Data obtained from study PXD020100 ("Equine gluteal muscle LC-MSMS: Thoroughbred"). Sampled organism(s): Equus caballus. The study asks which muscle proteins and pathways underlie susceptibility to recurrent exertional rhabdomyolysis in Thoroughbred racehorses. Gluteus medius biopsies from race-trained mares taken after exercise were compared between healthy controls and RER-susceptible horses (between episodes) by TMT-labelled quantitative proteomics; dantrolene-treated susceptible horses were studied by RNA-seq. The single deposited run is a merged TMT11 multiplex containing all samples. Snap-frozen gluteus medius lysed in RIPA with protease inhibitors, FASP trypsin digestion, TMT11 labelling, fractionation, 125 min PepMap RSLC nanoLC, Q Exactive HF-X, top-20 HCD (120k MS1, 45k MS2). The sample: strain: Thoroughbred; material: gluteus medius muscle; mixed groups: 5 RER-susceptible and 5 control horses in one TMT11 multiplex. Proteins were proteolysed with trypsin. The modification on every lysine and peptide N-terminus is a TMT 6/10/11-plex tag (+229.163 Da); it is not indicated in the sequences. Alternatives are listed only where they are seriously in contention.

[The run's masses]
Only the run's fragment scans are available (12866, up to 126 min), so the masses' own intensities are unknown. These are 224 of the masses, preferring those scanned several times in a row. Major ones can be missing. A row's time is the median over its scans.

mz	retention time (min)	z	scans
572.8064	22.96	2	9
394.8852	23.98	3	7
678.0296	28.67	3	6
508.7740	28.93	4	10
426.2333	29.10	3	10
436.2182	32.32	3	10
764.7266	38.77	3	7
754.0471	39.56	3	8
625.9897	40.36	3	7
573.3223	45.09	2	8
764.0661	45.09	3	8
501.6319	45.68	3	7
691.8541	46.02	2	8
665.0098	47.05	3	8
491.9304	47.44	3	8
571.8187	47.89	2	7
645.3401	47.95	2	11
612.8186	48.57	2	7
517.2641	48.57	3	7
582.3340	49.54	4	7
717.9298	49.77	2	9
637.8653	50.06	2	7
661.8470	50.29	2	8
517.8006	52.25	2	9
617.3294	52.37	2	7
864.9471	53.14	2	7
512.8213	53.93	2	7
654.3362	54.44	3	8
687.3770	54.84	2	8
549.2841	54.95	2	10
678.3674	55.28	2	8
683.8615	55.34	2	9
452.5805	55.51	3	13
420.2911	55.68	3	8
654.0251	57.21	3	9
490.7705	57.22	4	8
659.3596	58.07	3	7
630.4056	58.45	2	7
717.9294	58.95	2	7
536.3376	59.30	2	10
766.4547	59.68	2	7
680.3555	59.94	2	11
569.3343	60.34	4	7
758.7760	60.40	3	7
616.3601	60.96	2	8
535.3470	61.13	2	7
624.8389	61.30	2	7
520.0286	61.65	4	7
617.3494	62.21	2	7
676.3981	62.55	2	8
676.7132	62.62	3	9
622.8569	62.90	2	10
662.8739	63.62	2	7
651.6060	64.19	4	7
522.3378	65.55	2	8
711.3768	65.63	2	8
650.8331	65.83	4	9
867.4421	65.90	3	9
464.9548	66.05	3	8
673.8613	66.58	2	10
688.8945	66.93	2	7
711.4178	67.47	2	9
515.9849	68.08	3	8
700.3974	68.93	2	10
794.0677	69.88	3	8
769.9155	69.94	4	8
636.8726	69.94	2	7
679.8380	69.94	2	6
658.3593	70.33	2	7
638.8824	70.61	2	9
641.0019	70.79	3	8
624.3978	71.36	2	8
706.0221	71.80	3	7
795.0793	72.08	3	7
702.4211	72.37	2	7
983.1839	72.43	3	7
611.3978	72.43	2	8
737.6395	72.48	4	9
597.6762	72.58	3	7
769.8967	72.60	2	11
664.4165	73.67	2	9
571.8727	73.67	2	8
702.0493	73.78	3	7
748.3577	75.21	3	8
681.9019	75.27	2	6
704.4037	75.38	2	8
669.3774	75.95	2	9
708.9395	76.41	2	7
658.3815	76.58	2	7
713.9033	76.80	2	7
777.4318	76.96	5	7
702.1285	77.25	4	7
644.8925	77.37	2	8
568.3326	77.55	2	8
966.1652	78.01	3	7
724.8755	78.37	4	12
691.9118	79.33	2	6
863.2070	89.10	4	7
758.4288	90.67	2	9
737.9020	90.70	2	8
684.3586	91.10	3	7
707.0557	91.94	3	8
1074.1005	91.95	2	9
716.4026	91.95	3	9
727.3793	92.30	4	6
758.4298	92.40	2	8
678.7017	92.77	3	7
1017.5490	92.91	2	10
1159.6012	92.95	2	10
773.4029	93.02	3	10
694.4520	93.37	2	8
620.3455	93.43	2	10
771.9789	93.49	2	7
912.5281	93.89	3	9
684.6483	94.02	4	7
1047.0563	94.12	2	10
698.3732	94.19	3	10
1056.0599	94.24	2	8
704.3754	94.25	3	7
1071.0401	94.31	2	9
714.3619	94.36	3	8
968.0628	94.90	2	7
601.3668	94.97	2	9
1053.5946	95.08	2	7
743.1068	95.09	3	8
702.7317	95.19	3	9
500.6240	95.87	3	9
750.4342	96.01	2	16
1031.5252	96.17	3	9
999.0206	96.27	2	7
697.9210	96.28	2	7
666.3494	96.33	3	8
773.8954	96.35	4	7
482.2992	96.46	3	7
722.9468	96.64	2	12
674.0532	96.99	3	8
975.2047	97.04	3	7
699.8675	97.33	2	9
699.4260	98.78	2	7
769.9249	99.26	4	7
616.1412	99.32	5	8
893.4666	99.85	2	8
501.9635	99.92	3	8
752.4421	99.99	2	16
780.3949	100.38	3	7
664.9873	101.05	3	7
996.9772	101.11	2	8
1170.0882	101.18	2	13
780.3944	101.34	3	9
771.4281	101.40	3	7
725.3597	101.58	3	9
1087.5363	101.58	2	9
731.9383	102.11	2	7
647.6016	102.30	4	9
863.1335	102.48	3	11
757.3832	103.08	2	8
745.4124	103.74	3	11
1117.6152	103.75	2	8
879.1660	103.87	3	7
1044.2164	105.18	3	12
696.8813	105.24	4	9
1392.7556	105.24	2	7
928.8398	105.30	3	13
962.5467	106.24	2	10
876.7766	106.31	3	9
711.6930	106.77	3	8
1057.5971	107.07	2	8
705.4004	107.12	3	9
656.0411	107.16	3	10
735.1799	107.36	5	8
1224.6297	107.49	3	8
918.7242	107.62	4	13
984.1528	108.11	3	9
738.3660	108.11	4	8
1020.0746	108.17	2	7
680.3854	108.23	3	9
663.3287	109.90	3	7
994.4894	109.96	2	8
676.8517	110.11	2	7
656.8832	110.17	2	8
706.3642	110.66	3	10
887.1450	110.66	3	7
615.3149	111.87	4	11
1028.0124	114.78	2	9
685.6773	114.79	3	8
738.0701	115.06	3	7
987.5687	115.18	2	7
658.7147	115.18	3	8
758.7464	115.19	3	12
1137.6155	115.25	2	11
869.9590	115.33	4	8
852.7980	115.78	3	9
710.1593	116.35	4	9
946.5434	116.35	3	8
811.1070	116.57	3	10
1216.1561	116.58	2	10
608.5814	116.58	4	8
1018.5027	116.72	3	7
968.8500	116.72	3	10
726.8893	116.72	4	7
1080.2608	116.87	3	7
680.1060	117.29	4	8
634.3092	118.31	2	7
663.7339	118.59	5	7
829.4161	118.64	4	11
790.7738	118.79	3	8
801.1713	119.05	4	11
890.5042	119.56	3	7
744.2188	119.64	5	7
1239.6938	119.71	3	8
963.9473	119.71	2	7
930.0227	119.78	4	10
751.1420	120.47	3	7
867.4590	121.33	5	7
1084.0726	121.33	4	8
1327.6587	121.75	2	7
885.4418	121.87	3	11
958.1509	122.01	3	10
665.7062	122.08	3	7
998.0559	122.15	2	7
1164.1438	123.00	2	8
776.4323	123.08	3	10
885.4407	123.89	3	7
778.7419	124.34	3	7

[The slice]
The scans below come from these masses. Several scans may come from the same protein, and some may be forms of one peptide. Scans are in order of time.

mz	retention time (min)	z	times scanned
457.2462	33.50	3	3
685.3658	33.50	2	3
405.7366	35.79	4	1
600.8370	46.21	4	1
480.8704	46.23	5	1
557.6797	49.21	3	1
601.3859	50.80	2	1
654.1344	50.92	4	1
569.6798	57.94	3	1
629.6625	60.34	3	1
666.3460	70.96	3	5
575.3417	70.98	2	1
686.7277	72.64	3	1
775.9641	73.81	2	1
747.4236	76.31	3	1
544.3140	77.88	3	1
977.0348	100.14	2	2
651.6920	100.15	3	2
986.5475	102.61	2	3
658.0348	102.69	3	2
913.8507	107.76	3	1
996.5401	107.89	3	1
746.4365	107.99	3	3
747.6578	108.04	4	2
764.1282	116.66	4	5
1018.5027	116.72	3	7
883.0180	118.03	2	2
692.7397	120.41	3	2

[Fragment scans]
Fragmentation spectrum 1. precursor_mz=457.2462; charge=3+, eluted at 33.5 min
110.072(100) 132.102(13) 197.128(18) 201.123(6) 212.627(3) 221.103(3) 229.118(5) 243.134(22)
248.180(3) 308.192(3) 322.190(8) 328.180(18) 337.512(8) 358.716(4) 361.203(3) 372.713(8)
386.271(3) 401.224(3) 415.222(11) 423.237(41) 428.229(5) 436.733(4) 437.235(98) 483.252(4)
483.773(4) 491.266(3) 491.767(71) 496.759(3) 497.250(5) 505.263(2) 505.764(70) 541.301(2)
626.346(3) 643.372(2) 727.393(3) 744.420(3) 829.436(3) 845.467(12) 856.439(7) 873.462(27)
Fragment annotation: 132.102 y1, 386.271 b1, 643.372 b3, 322.190 b3 2+, 744.420 b4, 372.713 b4 2+, 873.462 b5, 437.235 b5 2+, 505.764 b6 2+, 243.134 y2-H2O, 626.346 b3-NH3, 727.393 b4-NH3, 856.439 b5-NH3, 428.229 b5-H2O 2+, 496.759 b6-H2O 2+, 497.250 b6-NH3 2+, 845.467 a5, 201.123 internal VE-CO, 229.118 internal VE, 110.072 Imm-H
Assignment: RQETEHVEL
Assignment confidence: very strong, 99%
Protein: Carboxylic ester hydrolase (LOC100051065, A0A3Q2LAR7)

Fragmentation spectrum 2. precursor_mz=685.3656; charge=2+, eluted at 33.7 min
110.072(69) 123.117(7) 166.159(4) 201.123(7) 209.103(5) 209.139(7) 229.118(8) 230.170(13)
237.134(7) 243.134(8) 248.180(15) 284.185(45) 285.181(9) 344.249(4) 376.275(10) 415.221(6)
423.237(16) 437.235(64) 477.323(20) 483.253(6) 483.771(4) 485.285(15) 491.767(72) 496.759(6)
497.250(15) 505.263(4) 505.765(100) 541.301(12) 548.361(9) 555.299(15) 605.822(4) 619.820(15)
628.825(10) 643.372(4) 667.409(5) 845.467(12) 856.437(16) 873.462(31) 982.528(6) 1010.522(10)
Same neutral mass as scan 1, in a different charge state and at about the same time. The peaks in common include that scan's b3, b5, b5 2+ and b6 2+.
Fragment annotation: 643.372 b3, 873.462 b5, 437.235 b5 2+, 1010.522 b6, 505.765 b6 2+, 555.299 b7 2+, 619.820 b8 2+, 243.134 y2-H2O, 856.437 b5-NH3, 496.759 b6-H2O 2+, 497.250 b6-NH3 2+, 845.467 a5, 982.528 a6, 201.123 internal VE-CO, 209.139 internal HV-CO, 229.118 internal VE, 237.134 internal HV, 110.072 Imm-H, 230.170 tag ion
Assignment: RQETEHVEL
Assignment confidence: very strong, 98%
Protein: Carboxylic ester hydrolase (LOC100051065, A0A3Q2LAR7)

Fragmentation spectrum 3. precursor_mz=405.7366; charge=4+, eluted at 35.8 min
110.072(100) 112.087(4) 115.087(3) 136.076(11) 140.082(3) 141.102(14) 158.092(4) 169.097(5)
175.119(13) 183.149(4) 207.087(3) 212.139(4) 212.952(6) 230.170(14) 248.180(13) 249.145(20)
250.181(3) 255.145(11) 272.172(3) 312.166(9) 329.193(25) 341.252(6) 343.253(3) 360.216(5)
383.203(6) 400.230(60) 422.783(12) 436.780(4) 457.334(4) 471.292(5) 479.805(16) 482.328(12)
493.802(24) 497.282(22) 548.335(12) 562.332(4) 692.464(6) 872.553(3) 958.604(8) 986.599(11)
Fragment annotation: 175.119 y1, 497.282 y10 2+, 343.253 b1, 250.181 b2 2+, 158.092 y1-NH3, 482.328 b2-NH3, 112.087 Imm-R-NH3, 230.170 tag ion
Assignment: LRGAASPPVPQAAR
Assignment confidence: very weak, 15%
Other possibilities: AERPVPGAAGRPGR (very weak, 10%); another sequence or form (moderate, 75%)
The evidence is split between these peptides.
Protein: Reduced folate transporter (SLC19A1, F7DUK8), if the peptide is right

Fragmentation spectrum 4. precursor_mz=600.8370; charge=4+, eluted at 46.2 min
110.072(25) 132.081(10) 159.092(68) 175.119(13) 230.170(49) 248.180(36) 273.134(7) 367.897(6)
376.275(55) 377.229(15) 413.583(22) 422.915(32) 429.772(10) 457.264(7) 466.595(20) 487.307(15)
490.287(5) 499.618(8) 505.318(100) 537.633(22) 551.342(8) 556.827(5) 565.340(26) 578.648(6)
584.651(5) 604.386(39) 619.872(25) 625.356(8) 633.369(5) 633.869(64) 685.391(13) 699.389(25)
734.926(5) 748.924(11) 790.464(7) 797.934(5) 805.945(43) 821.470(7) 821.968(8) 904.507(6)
Fragment annotation: 376.275 y1, 505.318 y2, 604.386 y3, 790.464 y4, 904.507 y5, 565.340 b5 2+, 377.229 b5 3+, 633.869 b6 2+, 422.915 b6 3+, 699.389 b7 2+, 466.595 b7 3+, 748.924 b8 2+, 499.618 b8 3+, 805.945 b9 2+, 537.633 b9 3+, 487.307 y2-H2O, 556.827 b5-NH3 2+, 625.356 b6-NH3 2+, 110.072 Imm-H, 159.092 Imm-W, 230.170 tag ion
Assignment: RKEQEHMVNWVEK
Assignment confidence: very strong, 99%
Protein: ATP synthase subunit b (ATP5PB, A0A9L0TAR1)

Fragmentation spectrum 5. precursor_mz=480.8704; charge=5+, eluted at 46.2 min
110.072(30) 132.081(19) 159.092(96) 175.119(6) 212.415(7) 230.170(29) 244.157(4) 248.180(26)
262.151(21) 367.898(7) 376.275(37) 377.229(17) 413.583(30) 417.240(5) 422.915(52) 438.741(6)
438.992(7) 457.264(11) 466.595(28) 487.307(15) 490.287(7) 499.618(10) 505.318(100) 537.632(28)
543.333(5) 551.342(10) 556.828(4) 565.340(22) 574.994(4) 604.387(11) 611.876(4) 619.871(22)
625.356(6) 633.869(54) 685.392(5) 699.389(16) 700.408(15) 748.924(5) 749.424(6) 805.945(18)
Same neutral mass as scan 4, at another charge and at about the same time. Recurring here: scan 4's b7 3+, b8 2+, b8 3+, b9 2+, b9 3+, y1, y2 and y3.
Fragment annotation: 376.275 y1, 505.318 y2, 604.387 y3, 565.340 b5 2+, 377.229 b5 3+, 633.869 b6 2+, 422.915 b6 3+, 699.389 b7 2+, 466.595 b7 3+, 748.924 b8 2+, 499.618 b8 3+, 805.945 b9 2+, 537.632 b9 3+, 487.307 y2-H2O, 244.157 y2-H2O 2+, 556.828 b5-NH3 2+, 625.356 b6-NH3 2+, 110.072 Imm-H, 159.092 Imm-W, 230.170 tag ion, 749.424 b8 2+ iso1
Assignment: RKEQEHMVNWVEK
Assignment confidence: very strong, 99%
Protein: ATP synthase subunit b (ATP5PB, A0A9L0TAR1)

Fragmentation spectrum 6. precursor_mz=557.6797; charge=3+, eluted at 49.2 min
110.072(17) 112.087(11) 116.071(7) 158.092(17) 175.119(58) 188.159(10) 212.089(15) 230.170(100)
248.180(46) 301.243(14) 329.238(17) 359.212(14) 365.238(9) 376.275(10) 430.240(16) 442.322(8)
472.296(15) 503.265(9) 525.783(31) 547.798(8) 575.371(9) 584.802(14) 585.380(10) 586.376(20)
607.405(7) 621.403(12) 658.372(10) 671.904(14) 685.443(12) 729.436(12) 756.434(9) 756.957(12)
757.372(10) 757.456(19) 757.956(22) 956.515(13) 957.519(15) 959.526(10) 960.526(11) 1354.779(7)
Fragment annotation: 175.119 y1, 430.240 y4, 671.904 y11 2+, 329.238 b1, 442.322 b2, 586.376 b4, 685.443 b5, 621.403 b8 2+, 158.092 y1-NH3, 301.243 a1, 112.087 Imm-R-NH3, 230.170 tag ion
Assignment: VLSGVAQKPASR
Assignment confidence: very strong, 99%
Protein: Pyruvate dehydrogenase E1 component subunit alpha (PDHA1, F6WQM7)

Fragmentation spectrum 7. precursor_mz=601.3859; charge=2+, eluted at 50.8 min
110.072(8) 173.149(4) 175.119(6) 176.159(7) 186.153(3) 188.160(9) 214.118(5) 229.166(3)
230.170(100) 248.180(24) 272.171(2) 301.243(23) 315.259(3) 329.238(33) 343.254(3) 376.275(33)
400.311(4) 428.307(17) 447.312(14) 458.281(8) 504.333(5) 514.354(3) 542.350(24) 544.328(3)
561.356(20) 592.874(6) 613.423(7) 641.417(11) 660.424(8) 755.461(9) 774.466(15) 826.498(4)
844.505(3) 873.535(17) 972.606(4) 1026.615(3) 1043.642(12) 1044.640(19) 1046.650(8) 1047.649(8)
Fragment annotation: 376.275 y1, 447.312 y2, 561.356 y3, 660.424 y4, 774.466 y5, 873.535 y6, 329.238 b1, 428.307 b2, 542.350 b3, 641.417 b4, 755.461 b5, 826.498 b6, 544.328 y3-NH3, 301.243 a1, 400.311 a2, 514.354 a3, 613.423 a4, 592.874 parent-NH3 2+, 214.118 internal VN, 230.170 tag ion
Assignment: VVNVNAK
Assignment confidence: very strong, 99%
Protein: Calsequestrin (CASQ1, A0A9L0SWM0)

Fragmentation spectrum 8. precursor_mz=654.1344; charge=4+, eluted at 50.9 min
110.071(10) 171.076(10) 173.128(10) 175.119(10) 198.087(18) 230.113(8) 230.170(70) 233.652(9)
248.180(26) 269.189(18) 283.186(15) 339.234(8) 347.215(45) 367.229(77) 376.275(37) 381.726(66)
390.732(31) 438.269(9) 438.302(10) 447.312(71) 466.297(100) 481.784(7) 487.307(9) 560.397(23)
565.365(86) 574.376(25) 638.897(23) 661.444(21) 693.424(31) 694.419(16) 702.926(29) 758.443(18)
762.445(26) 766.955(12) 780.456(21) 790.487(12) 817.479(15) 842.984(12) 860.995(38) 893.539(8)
Fragment annotation: 376.275 y1, 447.312 y2, 560.397 y3, 661.444 y4, 790.487 y5, 574.376 y6 2+, 638.897 y7 2+, 702.926 y8 2+, 766.955 y9 2+, 817.479 y10 2+, 860.995 y11 2+, 367.229 b1, 466.297 b2, 233.652 b2 2+, 565.365 b3, 283.186 b3 2+, 693.424 b4, 347.215 b4 2+, 780.456 b5, 390.732 b5 2+, 893.539 b6, 694.419 y8-NH3 2+, 758.443 y9-NH3 2+, 762.445 b5-H2O, 381.726 b5-H2O 2+, 438.269 b6-H2O 2+, 481.784 b7-H2O 2+, 339.234 a1, 438.302 a2, 230.113 internal TQ, 487.307 internal EK, 110.071 Imm-H, 230.170 tag ion
Assignment: HVVQSLSTQQEKETIAK
Assignment confidence: very strong, 99%
Protein: ATP synthase subunit b (ATP5PB, A0A9L0TAR1)

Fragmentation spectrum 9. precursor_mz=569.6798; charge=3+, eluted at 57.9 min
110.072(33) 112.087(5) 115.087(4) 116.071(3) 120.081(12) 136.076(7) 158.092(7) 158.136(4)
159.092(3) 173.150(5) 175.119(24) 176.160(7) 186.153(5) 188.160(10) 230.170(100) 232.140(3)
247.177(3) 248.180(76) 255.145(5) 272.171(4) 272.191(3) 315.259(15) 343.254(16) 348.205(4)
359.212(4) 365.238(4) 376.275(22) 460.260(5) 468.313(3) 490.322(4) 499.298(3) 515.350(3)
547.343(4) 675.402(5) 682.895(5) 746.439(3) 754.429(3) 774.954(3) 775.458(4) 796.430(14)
Fragment annotation: 175.119 y1, 682.895 y10 2+, 343.254 b1, 490.322 b2, 547.343 b3, 675.402 b4, 746.439 b5, 158.092 y1-NH3, 515.350 y2-NH3, 315.259 a1, 112.087 Imm-R-NH3, 120.081 Imm-F, 230.170 tag ion
Assignment: IFGQANTTLKR
Assignment confidence: very strong, 99%
Protein: Long-chain-fatty-acid--CoA ligase (ACSL1, A0A9L0S9A9)

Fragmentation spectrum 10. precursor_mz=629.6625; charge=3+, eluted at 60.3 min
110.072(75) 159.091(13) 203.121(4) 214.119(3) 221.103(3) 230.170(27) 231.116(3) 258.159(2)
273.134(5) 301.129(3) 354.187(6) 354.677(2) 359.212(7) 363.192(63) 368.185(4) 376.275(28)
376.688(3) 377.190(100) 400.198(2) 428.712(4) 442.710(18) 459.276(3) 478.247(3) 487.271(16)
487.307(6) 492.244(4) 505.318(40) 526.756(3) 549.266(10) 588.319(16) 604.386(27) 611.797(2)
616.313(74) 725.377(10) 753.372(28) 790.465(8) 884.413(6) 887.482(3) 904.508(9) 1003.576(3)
Against scan 5, the neutral mass is about 513.35 Da lighter. The peaks in common include that scan's y1, y2 and y3. Moved by the same mass, divided by the ion's charge: scan 5's b6 2+ to 377.190 (b4 2+ here), b7 2+ to 442.710 (b5 2+ here), b8 2+ to 492.244 (b6 2+ here), b9 2+ to 549.266 (b7 2+ here).
Fragment annotation: 376.275 y1, 505.318 y2, 604.386 y3, 790.465 y4, 904.508 y5, 1003.576 y6, 359.212 b1, 487.271 b2, 616.313 b3, 753.372 b4, 377.190 b4 2+, 884.413 b5, 442.710 b5 2+, 492.244 b6 2+, 549.266 b7 2+, 487.307 y2-H2O, 887.482 y5-NH3, 368.185 b4-H2O 2+, 459.276 a2, 588.319 a3, 725.377 a4, 203.121 internal MV-CO, 214.119 internal VN, 231.116 internal MV, 273.134 internal NW-CO, 301.129 internal NW, 400.198 internal VNW, 110.072 Imm-H, 159.091 Imm-W, 230.170 tag ion
Assignment: EQEHMVNWVEK
Assignment confidence: very strong, 99%
Protein: ATP synthase subunit b (ATP5PB, A0A9L0TAR1)

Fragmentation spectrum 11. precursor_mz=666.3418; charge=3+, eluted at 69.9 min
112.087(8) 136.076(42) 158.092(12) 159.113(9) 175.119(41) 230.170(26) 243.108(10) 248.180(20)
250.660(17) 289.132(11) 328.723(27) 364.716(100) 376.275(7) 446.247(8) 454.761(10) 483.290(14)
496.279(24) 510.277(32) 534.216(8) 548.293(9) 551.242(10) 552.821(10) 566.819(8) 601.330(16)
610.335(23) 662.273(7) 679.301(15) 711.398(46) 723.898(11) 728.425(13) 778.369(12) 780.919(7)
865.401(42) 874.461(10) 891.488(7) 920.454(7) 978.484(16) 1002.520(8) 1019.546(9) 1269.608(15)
Fragment annotation: 175.119 y1, 551.242 y4, 679.301 y5, 778.369 y6, 865.401 y7, 978.484 y8, 1269.608 y10, 250.660 b2 2+, 728.425 b4, 364.716 b4 2+, 891.488 b5, 446.247 b5 2+, 1019.546 b6, 510.277 b6 2+, 566.819 b7 2+, 610.335 b8 2+, 723.898 b10 2+, 780.919 b11 2+, 158.092 y1-NH3, 289.132 y2-NH3, 534.216 y4-NH3, 662.273 y5-NH3, 483.290 b2-NH3, 711.398 b4-NH3, 874.461 b5-NH3, 1002.520 b6-NH3, 601.330 b8-H2O 2+, 243.108 internal QN, 112.087 Imm-R-NH3, 136.076 Imm-Y, 230.170 tag ion
Assignment: NRLDYQISVQNMMR
Assignment confidence: very strong, 99%
Protein: ATP synthase subunit b (ATP5PB, A0A9L0TAR1)

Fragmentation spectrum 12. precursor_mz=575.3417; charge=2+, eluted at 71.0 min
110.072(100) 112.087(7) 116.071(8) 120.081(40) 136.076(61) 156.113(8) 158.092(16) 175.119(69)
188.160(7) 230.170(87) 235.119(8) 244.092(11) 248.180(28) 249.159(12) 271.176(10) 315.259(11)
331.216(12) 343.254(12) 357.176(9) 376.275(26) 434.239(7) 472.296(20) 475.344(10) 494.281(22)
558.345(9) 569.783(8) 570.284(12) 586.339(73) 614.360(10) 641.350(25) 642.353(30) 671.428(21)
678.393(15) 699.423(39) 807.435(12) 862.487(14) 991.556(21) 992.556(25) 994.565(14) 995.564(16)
Fragment annotation: 175.119 y1, 678.393 y5, 807.435 y6, 343.254 b1, 472.296 b2, 586.339 b3, 699.423 b4, 862.487 b5, 158.092 y1-NH3, 271.176 y2-NH3, 434.239 y3-NH3, 315.259 a1, 558.345 a3, 671.428 a4, 357.176 internal ENI, 112.087 Imm-R-NH3, 136.076 Imm-Y, 230.170 tag ion
Assignment: IENIYLR
Assignment confidence: very strong, 99%
Protein: Long-chain-fatty-acid--CoA ligase (ACSL1, A0A9L0S9A9)

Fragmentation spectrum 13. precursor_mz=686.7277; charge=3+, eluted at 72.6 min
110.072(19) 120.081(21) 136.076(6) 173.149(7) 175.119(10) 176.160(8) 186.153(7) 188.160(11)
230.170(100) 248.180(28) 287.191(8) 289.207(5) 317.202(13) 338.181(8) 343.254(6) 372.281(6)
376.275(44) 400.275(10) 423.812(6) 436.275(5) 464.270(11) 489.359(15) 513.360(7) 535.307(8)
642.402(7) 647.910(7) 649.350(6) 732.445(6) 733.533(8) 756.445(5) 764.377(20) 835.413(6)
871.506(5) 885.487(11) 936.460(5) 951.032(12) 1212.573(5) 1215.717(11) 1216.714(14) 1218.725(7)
Fragment annotation: 376.275 y1, 733.533 y2, 423.812 y3 2+, 647.910 y7 2+, 317.202 b1, 464.270 b2, 535.307 b3, 649.350 b4, 764.377 b5, 835.413 b6, 936.460 b7, 1212.573 b9, 289.207 a1, 436.275 a2, 120.081 Imm-F, 230.170 tag ion
Assignment: SFANDATFEIKK
Assignment confidence: very strong, 99%
Protein: Pyruvate dehydrogenase E1 component subunit alpha (PDHA1, F6WQM7)

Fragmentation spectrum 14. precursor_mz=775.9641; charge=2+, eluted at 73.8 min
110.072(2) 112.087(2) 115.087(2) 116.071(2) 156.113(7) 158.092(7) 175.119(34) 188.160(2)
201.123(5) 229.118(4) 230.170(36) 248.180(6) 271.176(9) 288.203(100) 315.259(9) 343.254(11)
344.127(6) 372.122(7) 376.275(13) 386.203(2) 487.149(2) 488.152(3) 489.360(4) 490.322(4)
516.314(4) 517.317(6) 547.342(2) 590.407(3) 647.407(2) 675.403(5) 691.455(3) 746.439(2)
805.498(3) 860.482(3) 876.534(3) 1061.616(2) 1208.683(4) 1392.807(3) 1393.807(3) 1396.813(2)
Compared with scan 9, this peptide measures about 156.10 Da lighter. Recurring here: scan 9's b1, b2, b3, b4 and b5.
Fragment annotation: 376.275 y1, 489.360 y2, 590.407 y3, 691.455 y4, 805.498 y5, 876.534 y6, 1061.616 y8, 1208.683 y9, 343.254 b1, 490.322 b2, 547.342 b3, 675.403 b4, 746.439 b5, 860.482 b6, 315.259 a1, 647.407 a4, 230.170 tag ion
Assignment: IFGQANTTLK
Assignment confidence: very strong, 99%
Protein: Long-chain-fatty-acid--CoA ligase (ACSL1, A0A9L0S9A9)

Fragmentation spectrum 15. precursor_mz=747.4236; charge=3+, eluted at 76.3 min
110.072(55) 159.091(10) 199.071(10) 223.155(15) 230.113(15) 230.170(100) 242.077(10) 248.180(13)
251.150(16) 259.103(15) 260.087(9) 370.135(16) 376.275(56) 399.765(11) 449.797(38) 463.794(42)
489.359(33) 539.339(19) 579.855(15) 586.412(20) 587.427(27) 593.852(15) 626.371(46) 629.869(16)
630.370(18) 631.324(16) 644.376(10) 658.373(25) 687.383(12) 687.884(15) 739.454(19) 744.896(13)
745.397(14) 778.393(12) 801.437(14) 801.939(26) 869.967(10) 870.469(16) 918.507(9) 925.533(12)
Fragment annotation: 376.275 y1, 539.339 y2, 626.371 y3, 739.454 y4, 925.533 y5, 587.427 b1, 399.765 b3 2+, 463.794 b4 2+, 593.852 b6 2+, 658.373 b7 2+, 159.091 Imm-W, 230.170 tag ion
Assignment: KPNQPYEWLSYK
Assignment confidence: very strong, 99%
Protein: Long-chain-fatty-acid--CoA ligase (ACSL1, A0A9L0S9A9)

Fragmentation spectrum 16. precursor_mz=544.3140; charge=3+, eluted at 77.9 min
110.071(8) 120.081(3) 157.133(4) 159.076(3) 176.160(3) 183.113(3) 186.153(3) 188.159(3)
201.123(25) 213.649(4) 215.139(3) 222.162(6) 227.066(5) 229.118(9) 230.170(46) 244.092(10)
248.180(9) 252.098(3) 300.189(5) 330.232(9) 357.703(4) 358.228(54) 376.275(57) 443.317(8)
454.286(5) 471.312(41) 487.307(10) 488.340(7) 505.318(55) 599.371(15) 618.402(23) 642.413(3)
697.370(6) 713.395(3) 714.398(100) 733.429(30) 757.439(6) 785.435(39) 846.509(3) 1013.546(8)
Fragment annotation: 376.275 y1, 505.318 y2, 618.402 y3, 733.429 y4, 846.509 y5, 358.228 b1, 471.312 b2, 599.371 b3, 714.398 b4, 785.435 b5, 1013.546 b7, 487.307 y2-H2O, 454.286 b2-NH3, 697.370 b4-NH3, 330.232 a1, 443.317 a2, 757.439 a5, 201.123 internal ID-CO, 229.118 internal ID, 244.092 internal QD, 230.170 tag ion
Assignment: QIQDAIDLEK
Assignment confidence: very strong, 99%
Protein: ATP synthase subunit b (ATP5PB, A0A9L0TAR1)

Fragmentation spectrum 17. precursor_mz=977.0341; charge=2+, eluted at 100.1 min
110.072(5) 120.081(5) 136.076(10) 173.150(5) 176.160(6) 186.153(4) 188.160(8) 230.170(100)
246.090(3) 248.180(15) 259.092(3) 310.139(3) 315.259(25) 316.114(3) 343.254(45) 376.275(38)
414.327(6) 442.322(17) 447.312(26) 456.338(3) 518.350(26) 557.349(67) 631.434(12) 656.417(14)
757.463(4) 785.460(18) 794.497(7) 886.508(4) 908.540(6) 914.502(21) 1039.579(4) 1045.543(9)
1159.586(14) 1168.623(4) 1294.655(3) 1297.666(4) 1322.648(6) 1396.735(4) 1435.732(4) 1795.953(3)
Fragment annotation: 376.275 y1, 447.312 y2, 518.350 y3, 631.434 y4, 794.497 y5, 908.540 y6, 1039.579 y7, 1168.623 y8, 1297.666 y9, 1396.735 y10, 343.254 b1, 442.322 b2, 557.349 b3, 656.417 b4, 785.460 b5, 914.502 b6, 1045.543 b7, 1159.586 b8, 1322.648 b9, 1435.732 b10, 315.259 a1, 414.327 a2, 757.463 a5, 886.508 a6, 1294.655 a9, 246.090 internal MN, 259.092 internal EE, 136.076 Imm-Y, 230.170 tag ion
Assignment: LVDVEEMNYLAAK
Assignment confidence: very strong, 99%
Protein: Long-chain-fatty-acid--CoA ligase (ACSL1, A0A9L0S9A9)

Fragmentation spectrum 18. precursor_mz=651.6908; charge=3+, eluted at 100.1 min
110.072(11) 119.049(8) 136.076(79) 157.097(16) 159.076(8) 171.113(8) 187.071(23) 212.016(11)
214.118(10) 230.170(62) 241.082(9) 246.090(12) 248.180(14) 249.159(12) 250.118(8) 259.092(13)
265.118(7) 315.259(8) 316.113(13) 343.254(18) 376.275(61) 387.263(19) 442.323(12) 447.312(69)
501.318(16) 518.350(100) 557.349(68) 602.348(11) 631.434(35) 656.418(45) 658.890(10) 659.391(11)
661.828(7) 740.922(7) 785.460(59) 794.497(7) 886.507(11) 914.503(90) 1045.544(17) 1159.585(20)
The same neutral mass as scan 17, at another charge and at about the same time. The peaks in common include that scan's b6, b7, b8, y1, y2, y3, y4 and y5.
Fragment annotation: 376.275 y1, 447.312 y2, 518.350 y3, 631.434 y4, 794.497 y5, 343.254 b1, 442.323 b2, 557.349 b3, 656.418 b4, 785.460 b5, 914.503 b6, 1045.544 b7, 1159.585 b8, 501.318 y3-NH3, 315.259 a1, 886.507 a6, 241.082 internal EE-H2O, 246.090 internal MN, 259.092 internal EE, 136.076 Imm-Y, 230.170 tag ion
Assignment: LVDVEEMNYLAAK
Assignment confidence: very strong, 99%
Protein: Long-chain-fatty-acid--CoA ligase (ACSL1, A0A9L0S9A9)

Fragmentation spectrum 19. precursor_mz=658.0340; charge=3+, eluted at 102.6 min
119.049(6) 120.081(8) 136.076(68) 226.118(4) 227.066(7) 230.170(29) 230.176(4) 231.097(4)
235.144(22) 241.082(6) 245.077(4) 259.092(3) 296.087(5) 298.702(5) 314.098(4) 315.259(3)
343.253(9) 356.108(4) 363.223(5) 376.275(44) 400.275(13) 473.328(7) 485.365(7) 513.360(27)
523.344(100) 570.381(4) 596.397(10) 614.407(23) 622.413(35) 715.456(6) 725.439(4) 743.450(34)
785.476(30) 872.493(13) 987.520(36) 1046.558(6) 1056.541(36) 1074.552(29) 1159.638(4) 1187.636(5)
Fragment annotation: 376.275 y1, 523.344 y2, 622.413 y3, 785.476 y4, 343.253 b1, 400.275 b2, 513.360 b3, 614.407 b4, 743.450 b5, 872.493 b6, 987.520 b7, 1074.552 b8, 1187.636 b9, 596.397 b4-H2O, 725.439 b5-H2O, 1056.541 b8-H2O, 315.259 a1, 485.365 a3, 715.456 a5, 1046.558 a8, 1159.638 a9, 227.066 internal ED-H2O, 231.097 internal TE, 241.082 internal EE-H2O, 245.077 internal ED, 259.092 internal EE, 120.081 Imm-F, 136.076 Imm-Y, 230.170 tag ion
Assignment: LGLTEEDSIYVFK
Assignment confidence: very strong, 99%
Protein: Calsequestrin (CASQ1, A0A9L0SWM0)

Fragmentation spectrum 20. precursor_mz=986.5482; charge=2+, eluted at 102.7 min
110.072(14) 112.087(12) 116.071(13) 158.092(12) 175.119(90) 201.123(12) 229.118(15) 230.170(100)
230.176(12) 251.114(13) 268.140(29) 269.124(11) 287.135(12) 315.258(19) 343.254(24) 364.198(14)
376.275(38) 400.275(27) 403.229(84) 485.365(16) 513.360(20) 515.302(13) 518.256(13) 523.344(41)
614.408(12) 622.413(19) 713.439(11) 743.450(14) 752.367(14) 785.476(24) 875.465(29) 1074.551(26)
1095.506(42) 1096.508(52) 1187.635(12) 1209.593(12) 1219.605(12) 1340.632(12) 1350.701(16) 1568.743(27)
The same neutral mass as scan 19, in a different charge state and at about the same time. Recurring here: scan 19's b4, b5, b8, b9, y1, y2, y3 and y4.
Fragment annotation: 376.275 y1, 523.344 y2, 622.413 y3, 785.476 y4, 343.254 b1, 400.275 b2, 513.360 b3, 614.408 b4, 743.450 b5, 1074.551 b8, 1187.635 b9, 1350.701 b10, 315.258 a1, 485.365 a3, 230.170 tag ion
Assignment: LGLTEEDSIYVFK
Assignment confidence: very strong, 99%
Protein: Calsequestrin (CASQ1, A0A9L0SWM0)

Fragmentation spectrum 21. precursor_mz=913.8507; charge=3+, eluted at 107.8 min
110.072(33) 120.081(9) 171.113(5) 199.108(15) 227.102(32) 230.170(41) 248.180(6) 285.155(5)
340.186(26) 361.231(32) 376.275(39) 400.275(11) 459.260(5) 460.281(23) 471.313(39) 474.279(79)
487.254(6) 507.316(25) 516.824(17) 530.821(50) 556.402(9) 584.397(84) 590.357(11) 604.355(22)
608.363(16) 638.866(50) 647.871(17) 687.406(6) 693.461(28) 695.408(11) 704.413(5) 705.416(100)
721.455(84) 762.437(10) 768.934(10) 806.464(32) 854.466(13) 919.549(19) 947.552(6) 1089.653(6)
Fragment annotation: 376.275 y1, 507.316 y2, 608.363 y3, 705.416 y4, 806.464 y5, 919.549 y6, 460.281 y6 2+, 516.824 y7 2+, 1089.653 y8, 400.275 b2, 471.313 b3, 584.397 b4, 721.455 b5, 361.231 b5 2+, 947.552 b7, 474.279 b7 2+, 530.821 b8 2+, 604.355 b9 2+, 647.871 b10 2+, 704.413 b11 2+, 768.934 b12 2+, 854.466 b14 2+, 590.357 y3-H2O, 687.406 y4-H2O, 638.866 b10-H2O 2+, 695.408 b11-H2O 2+, 556.402 a4, 693.461 a5, 171.113 internal GL, 199.108 internal TP, 227.102 internal PE, 285.155 internal NGL, 340.186 internal PEL, 487.254 internal PELF, 110.072 Imm-H, 120.081 Imm-F, 230.170 tag ion
Assignment: GIALHPELFSIENGLLTPTMK
Assignment confidence: very strong, 99%
Protein: Long-chain-fatty-acid--CoA ligase (ACSL1, A0A9L0S9A9)

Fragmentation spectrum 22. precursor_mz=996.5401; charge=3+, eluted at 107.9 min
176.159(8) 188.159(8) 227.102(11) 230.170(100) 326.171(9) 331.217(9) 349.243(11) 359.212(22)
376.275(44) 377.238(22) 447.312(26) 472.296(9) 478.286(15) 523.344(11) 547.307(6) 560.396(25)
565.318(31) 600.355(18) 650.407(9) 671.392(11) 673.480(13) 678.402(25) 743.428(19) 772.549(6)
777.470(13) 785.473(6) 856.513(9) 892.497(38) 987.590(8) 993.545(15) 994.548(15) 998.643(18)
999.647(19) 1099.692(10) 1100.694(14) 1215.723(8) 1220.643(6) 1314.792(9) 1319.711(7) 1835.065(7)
Fragment annotation: 376.275 y1, 523.344 y2, 743.428 y4, 856.513 y5, 785.473 y9 2+, 359.212 b1, 472.296 b2, 600.355 b3, 671.392 b4, 331.217 a1, 230.170 tag ion
Assignment: ELQAFENLEDENKLIGYFK
Assignment confidence: very strong, 99%
Protein: Calsequestrin (CASQ1, A0A9L0SWM0)
Looks chimeric with: FTSIVDTPEVILAK (2+, m/z 996.09): 447.312 y2, 478.286 b2, 560.396 y3, 565.318 b3, 673.480 y4, 678.402 b4, 772.549 y5, 777.470 b5, 892.497 b6, 993.545 b7, 998.643 y7, 1099.692 y8

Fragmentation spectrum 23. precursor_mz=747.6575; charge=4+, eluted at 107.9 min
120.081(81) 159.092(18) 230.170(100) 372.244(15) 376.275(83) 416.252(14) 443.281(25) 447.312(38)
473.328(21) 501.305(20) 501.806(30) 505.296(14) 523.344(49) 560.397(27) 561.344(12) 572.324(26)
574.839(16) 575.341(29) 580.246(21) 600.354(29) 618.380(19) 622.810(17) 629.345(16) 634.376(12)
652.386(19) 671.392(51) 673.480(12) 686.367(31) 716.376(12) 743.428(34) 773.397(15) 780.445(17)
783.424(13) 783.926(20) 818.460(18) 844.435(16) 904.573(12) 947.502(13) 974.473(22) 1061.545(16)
Same neutral mass as scan 22, at another charge and at about the same time. The peaks in common include scan 22's b3, b4, y1, y2 and y4.
Fragment annotation: 376.275 y1, 523.344 y2, 743.428 y4, 600.354 b3, 671.392 b4, 818.460 b5, 947.502 b6, 1061.545 b7, 716.376 internal DENK, 120.081 Imm-F, 230.170 tag ion
Assignment: ELQAFENLEDENKLIGYFK
Assignment confidence: strong, 90%
Protein: Calsequestrin (CASQ1, A0A9L0SWM0)

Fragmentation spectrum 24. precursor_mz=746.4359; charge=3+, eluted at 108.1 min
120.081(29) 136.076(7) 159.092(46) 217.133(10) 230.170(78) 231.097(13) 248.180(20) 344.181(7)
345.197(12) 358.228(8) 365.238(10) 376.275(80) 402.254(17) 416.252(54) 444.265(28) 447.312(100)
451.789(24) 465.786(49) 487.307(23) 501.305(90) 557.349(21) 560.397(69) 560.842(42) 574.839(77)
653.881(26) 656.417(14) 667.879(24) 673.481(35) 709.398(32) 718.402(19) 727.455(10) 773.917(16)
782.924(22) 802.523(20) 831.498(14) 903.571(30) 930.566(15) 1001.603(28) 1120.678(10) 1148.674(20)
Fragment annotation: 376.275 y1, 447.312 y2, 560.397 y3, 673.481 y4, 802.523 y5, 903.571 y6, 345.197 b1, 831.498 b3, 416.252 b3 2+, 930.566 b4, 465.786 b4 2+, 1001.603 b5, 501.305 b5 2+, 1148.674 b6, 574.839 b6 2+, 667.879 b7 2+, 718.402 b8 2+, 782.924 b9 2+, 709.398 b8-H2O 2+, 773.917 b9-H2O 2+, 1120.678 a6, 231.097 internal TE, 344.181 internal TEL, 487.307 internal KE, 120.081 Imm-F, 159.092 Imm-W, 230.170 tag ion
Assignment: DKEVAFWTELLAK
Assignment confidence: very strong, 99%
Protein: Carboxylic ester hydrolase (LOC100051065, A0A3Q2LAR7)

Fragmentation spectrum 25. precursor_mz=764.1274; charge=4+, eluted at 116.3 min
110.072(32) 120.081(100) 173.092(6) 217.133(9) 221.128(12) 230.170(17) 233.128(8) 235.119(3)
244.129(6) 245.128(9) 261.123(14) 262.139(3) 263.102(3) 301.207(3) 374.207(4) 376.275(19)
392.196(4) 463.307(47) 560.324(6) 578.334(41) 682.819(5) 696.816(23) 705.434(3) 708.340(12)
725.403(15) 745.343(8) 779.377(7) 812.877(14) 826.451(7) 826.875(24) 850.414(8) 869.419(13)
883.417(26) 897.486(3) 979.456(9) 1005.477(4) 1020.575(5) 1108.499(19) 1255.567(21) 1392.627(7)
Fragment annotation: 376.275 y1, 463.307 y2, 578.334 y3, 725.403 y4, 826.451 y5, 897.486 y6, 301.207 b1, 708.340 b4, 779.377 b5, 850.414 b6, 979.456 b7, 1108.499 b8, 1255.567 b9, 1392.627 b10, 696.816 b10 2+, 745.343 b11 2+, 826.875 b12 2+, 883.417 b13 2+, 1005.477 b15 2+, 560.324 y3-H2O, 173.092 internal AT, 217.133 internal PF-CO, 233.128 internal PY-CO, 235.119 internal HP, 245.128 internal PF, 261.123 internal PY, 263.102 internal FD, 374.207 internal PYI, 392.196 internal PFF, 110.072 Imm-H, 120.081 Imm-F, 230.170 tag ion
Assignment: AYEDAAEEFHPYIPFFATFDSK
Assignment confidence: very strong, 99%
Protein: Calsequestrin (CASQ1, A0A9L0SWM0)

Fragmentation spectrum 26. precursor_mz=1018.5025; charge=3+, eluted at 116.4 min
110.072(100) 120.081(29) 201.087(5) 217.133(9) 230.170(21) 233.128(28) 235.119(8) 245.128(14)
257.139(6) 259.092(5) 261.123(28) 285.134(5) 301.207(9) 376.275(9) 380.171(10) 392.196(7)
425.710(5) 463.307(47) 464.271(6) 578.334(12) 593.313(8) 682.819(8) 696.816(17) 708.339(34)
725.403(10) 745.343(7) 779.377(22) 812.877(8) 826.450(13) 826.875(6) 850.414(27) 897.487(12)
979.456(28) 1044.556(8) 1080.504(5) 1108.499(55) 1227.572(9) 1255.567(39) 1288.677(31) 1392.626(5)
Same neutral mass as scan 25, in a different charge state and at about the same time. Recurring here: that scan's b11 2+, b12 2+, y1, y2, y3, y4, y5 and y6.
Fragment annotation: 376.275 y1, 463.307 y2, 578.334 y3, 725.403 y4, 826.450 y5, 897.487 y6, 1044.556 y7, 1288.677 y9, 301.207 b1, 464.271 b2, 593.313 b3, 708.339 b4, 779.377 b5, 850.414 b6, 979.456 b7, 1108.499 b8, 1255.567 b9, 1392.626 b10, 696.816 b10 2+, 745.343 b11 2+, 826.875 b12 2+, 1080.504 a8, 1227.572 a9, 201.087 internal AE, 217.133 internal PF-CO, 233.128 internal PY-CO, 235.119 internal HP, 245.128 internal PF, 257.139 internal FH-CO, 259.092 internal EE, 261.123 internal PY, 285.134 internal FH, 392.196 internal PFF, 110.072 Imm-H, 120.081 Imm-F, 230.170 tag ion
Assignment: AYEDAAEEFHPYIPFFATFDSK
Assignment confidence: very strong, 99%
Protein: Calsequestrin (CASQ1, A0A9L0SWM0)

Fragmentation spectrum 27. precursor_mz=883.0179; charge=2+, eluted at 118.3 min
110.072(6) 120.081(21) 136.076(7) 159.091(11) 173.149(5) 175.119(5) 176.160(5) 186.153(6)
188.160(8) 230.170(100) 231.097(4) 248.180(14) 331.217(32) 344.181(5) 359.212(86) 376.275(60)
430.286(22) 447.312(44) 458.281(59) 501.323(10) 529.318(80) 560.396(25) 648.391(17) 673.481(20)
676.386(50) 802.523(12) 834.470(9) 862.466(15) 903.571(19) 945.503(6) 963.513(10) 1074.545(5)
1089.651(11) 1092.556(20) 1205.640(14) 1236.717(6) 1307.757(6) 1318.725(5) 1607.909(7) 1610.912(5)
Compared with scan 24, this peptide measures about 472.26 Da lighter. Recurring here: scan 24's y1, y2, y3, y4, y5 and y6.
Fragment annotation: 376.275 y1, 447.312 y2, 560.396 y3, 673.481 y4, 802.523 y5, 903.571 y6, 1089.651 y7, 1236.717 y8, 1307.757 y9, 359.212 b1, 458.281 b2, 529.318 b3, 676.386 b4, 862.466 b5, 963.513 b6, 1092.556 b7, 1205.640 b8, 1318.725 b9, 945.503 b6-H2O, 1074.545 b7-H2O, 331.217 a1, 430.286 a2, 501.323 a3, 648.391 a4, 834.470 a5, 231.097 internal TE, 344.181 internal TEL, 120.081 Imm-F, 159.091 Imm-W, 230.170 tag ion
Assignment: EVAFWTELLAK
Assignment confidence: very strong, 99%
Protein: Carboxylic ester hydrolase (LOC100051065, A0A3Q2LAR7)

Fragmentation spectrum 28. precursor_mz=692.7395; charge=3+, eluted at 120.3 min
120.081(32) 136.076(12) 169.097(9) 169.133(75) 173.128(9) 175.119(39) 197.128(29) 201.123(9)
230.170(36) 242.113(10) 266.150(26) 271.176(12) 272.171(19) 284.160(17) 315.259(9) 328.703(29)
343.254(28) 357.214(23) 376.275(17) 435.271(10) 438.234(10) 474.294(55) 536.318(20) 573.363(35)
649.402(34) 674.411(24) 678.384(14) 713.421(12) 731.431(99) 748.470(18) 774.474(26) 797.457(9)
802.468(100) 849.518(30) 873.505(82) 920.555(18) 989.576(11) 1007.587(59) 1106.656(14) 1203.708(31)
Fragment annotation: 175.119 y1, 435.271 y3, 536.318 y4, 649.402 y5, 748.470 y6, 849.518 y7, 920.555 y8, 1007.587 y9, 1106.656 y10, 1203.708 y11, 343.254 b1, 474.294 b2, 573.363 b3, 674.411 b4, 731.431 b5, 802.468 b6, 873.505 b7, 271.176 y2-NH3, 989.576 y9-H2O, 713.421 b5-H2O, 315.259 a1, 774.474 a6, 169.097 internal AP, 169.133 internal PV-CO, 173.128 internal VT-CO, 197.128 internal PV, 201.123 internal VT, 266.150 internal PVS-H2O, 284.160 internal PVS, 120.081 Imm-F, 230.170 tag ion
Assignment: LMVTGAAPVSATVLTFLR
Assignment confidence: very strong, 99%
Protein: Long-chain-fatty-acid--CoA ligase (ACSL1, A0A9L0S9A9)

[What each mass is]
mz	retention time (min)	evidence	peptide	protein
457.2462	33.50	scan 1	RQETEHVEL	Carboxylic ester hydrolase (A0A3Q2LAR7)
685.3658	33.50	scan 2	RQETEHVEL	Carboxylic ester hydrolase (A0A3Q2LAR7)
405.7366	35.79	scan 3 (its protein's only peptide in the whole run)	LRGAASPPVPQAAR (only a guess)	SLC19A1, if the peptide is right (rests on one peptide)
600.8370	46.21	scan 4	RKEQEHMVNWVEK	ATP5PB
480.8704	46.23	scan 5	RKEQEHMVNWVEK	ATP5PB
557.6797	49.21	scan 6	VLSGVAQKPASR	PDHA1
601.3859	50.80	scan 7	VVNVNAK	CASQ1
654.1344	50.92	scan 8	HVVQSLSTQQEKETIAK	ATP5PB
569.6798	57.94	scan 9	IFGQANTTLKR	ACSL1
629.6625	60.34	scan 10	EQEHMVNWVEK	ATP5PB
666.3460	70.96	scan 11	NRLDYQISVQNMMR	ATP5PB
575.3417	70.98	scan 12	IENIYLR	ACSL1
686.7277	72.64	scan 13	SFANDATFEIKK	PDHA1
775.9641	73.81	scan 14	IFGQANTTLK	ACSL1
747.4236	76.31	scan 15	KPNQPYEWLSYK	ACSL1
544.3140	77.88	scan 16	QIQDAIDLEK	ATP5PB
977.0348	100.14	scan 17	LVDVEEMNYLAAK	ACSL1
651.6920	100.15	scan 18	LVDVEEMNYLAAK	ACSL1
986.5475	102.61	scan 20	LGLTEEDSIYVFK	CASQ1
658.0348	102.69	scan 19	LGLTEEDSIYVFK	CASQ1
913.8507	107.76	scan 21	GIALHPELFSIENGLLTPTMK	ACSL1
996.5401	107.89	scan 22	ELQAFENLEDENKLIGYFK	CASQ1
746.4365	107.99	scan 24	DKEVAFWTELLAK	Carboxylic ester hydrolase (A0A3Q2LAR7)
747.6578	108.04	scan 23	ELQAFENLEDENKLIGYFK	CASQ1
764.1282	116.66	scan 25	AYEDAAEEFHPYIPFFATFDSK	CASQ1
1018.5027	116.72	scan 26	AYEDAAEEFHPYIPFFATFDSK	CASQ1
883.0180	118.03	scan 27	EVAFWTELLAK	Carboxylic ester hydrolase (A0A3Q2LAR7)
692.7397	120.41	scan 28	LMVTGAAPVSATVLTFLR	ACSL1

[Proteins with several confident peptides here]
- Scans 1, 2, 24 and 27: 3 peptides of Carboxylic ester hydrolase (LOC100051065, A0A3Q2LAR7). These scans cover residues 539-551 and 557-565 of its 565 residues.
- Scans 4, 5, 8, 10, 11 and 16: 5 peptides of ATP synthase subunit b (ATP5PB, A0A9L0TAR1). These scans cover residues 176-185 and 226-269 of its 287 residues.
- Scans 6 and 13: 2 peptides of Pyruvate dehydrogenase E1 component subunit alpha (PDHA1, F6WQM7). These scans cover residues 11-22 and 29-40 of its 397 residues.
- Scans 7, 19, 20, 22, 23, 25 and 26: 4 peptides of Calsequestrin (CASQ1, A0A9L0SWM0). These scans cover residues 49-55, 121-133, 169-187 and 196-217 of its 396 residues.
- Scans 9, 12, 14, 15, 17, 18, 21 and 28: 7 peptides of Long-chain-fatty-acid--CoA ligase (ACSL1, A0A9L0S9A9). These scans cover residues 155-166, 419-429, 472-489, 533-545, 615-621 and 697-717 of its 740 residues.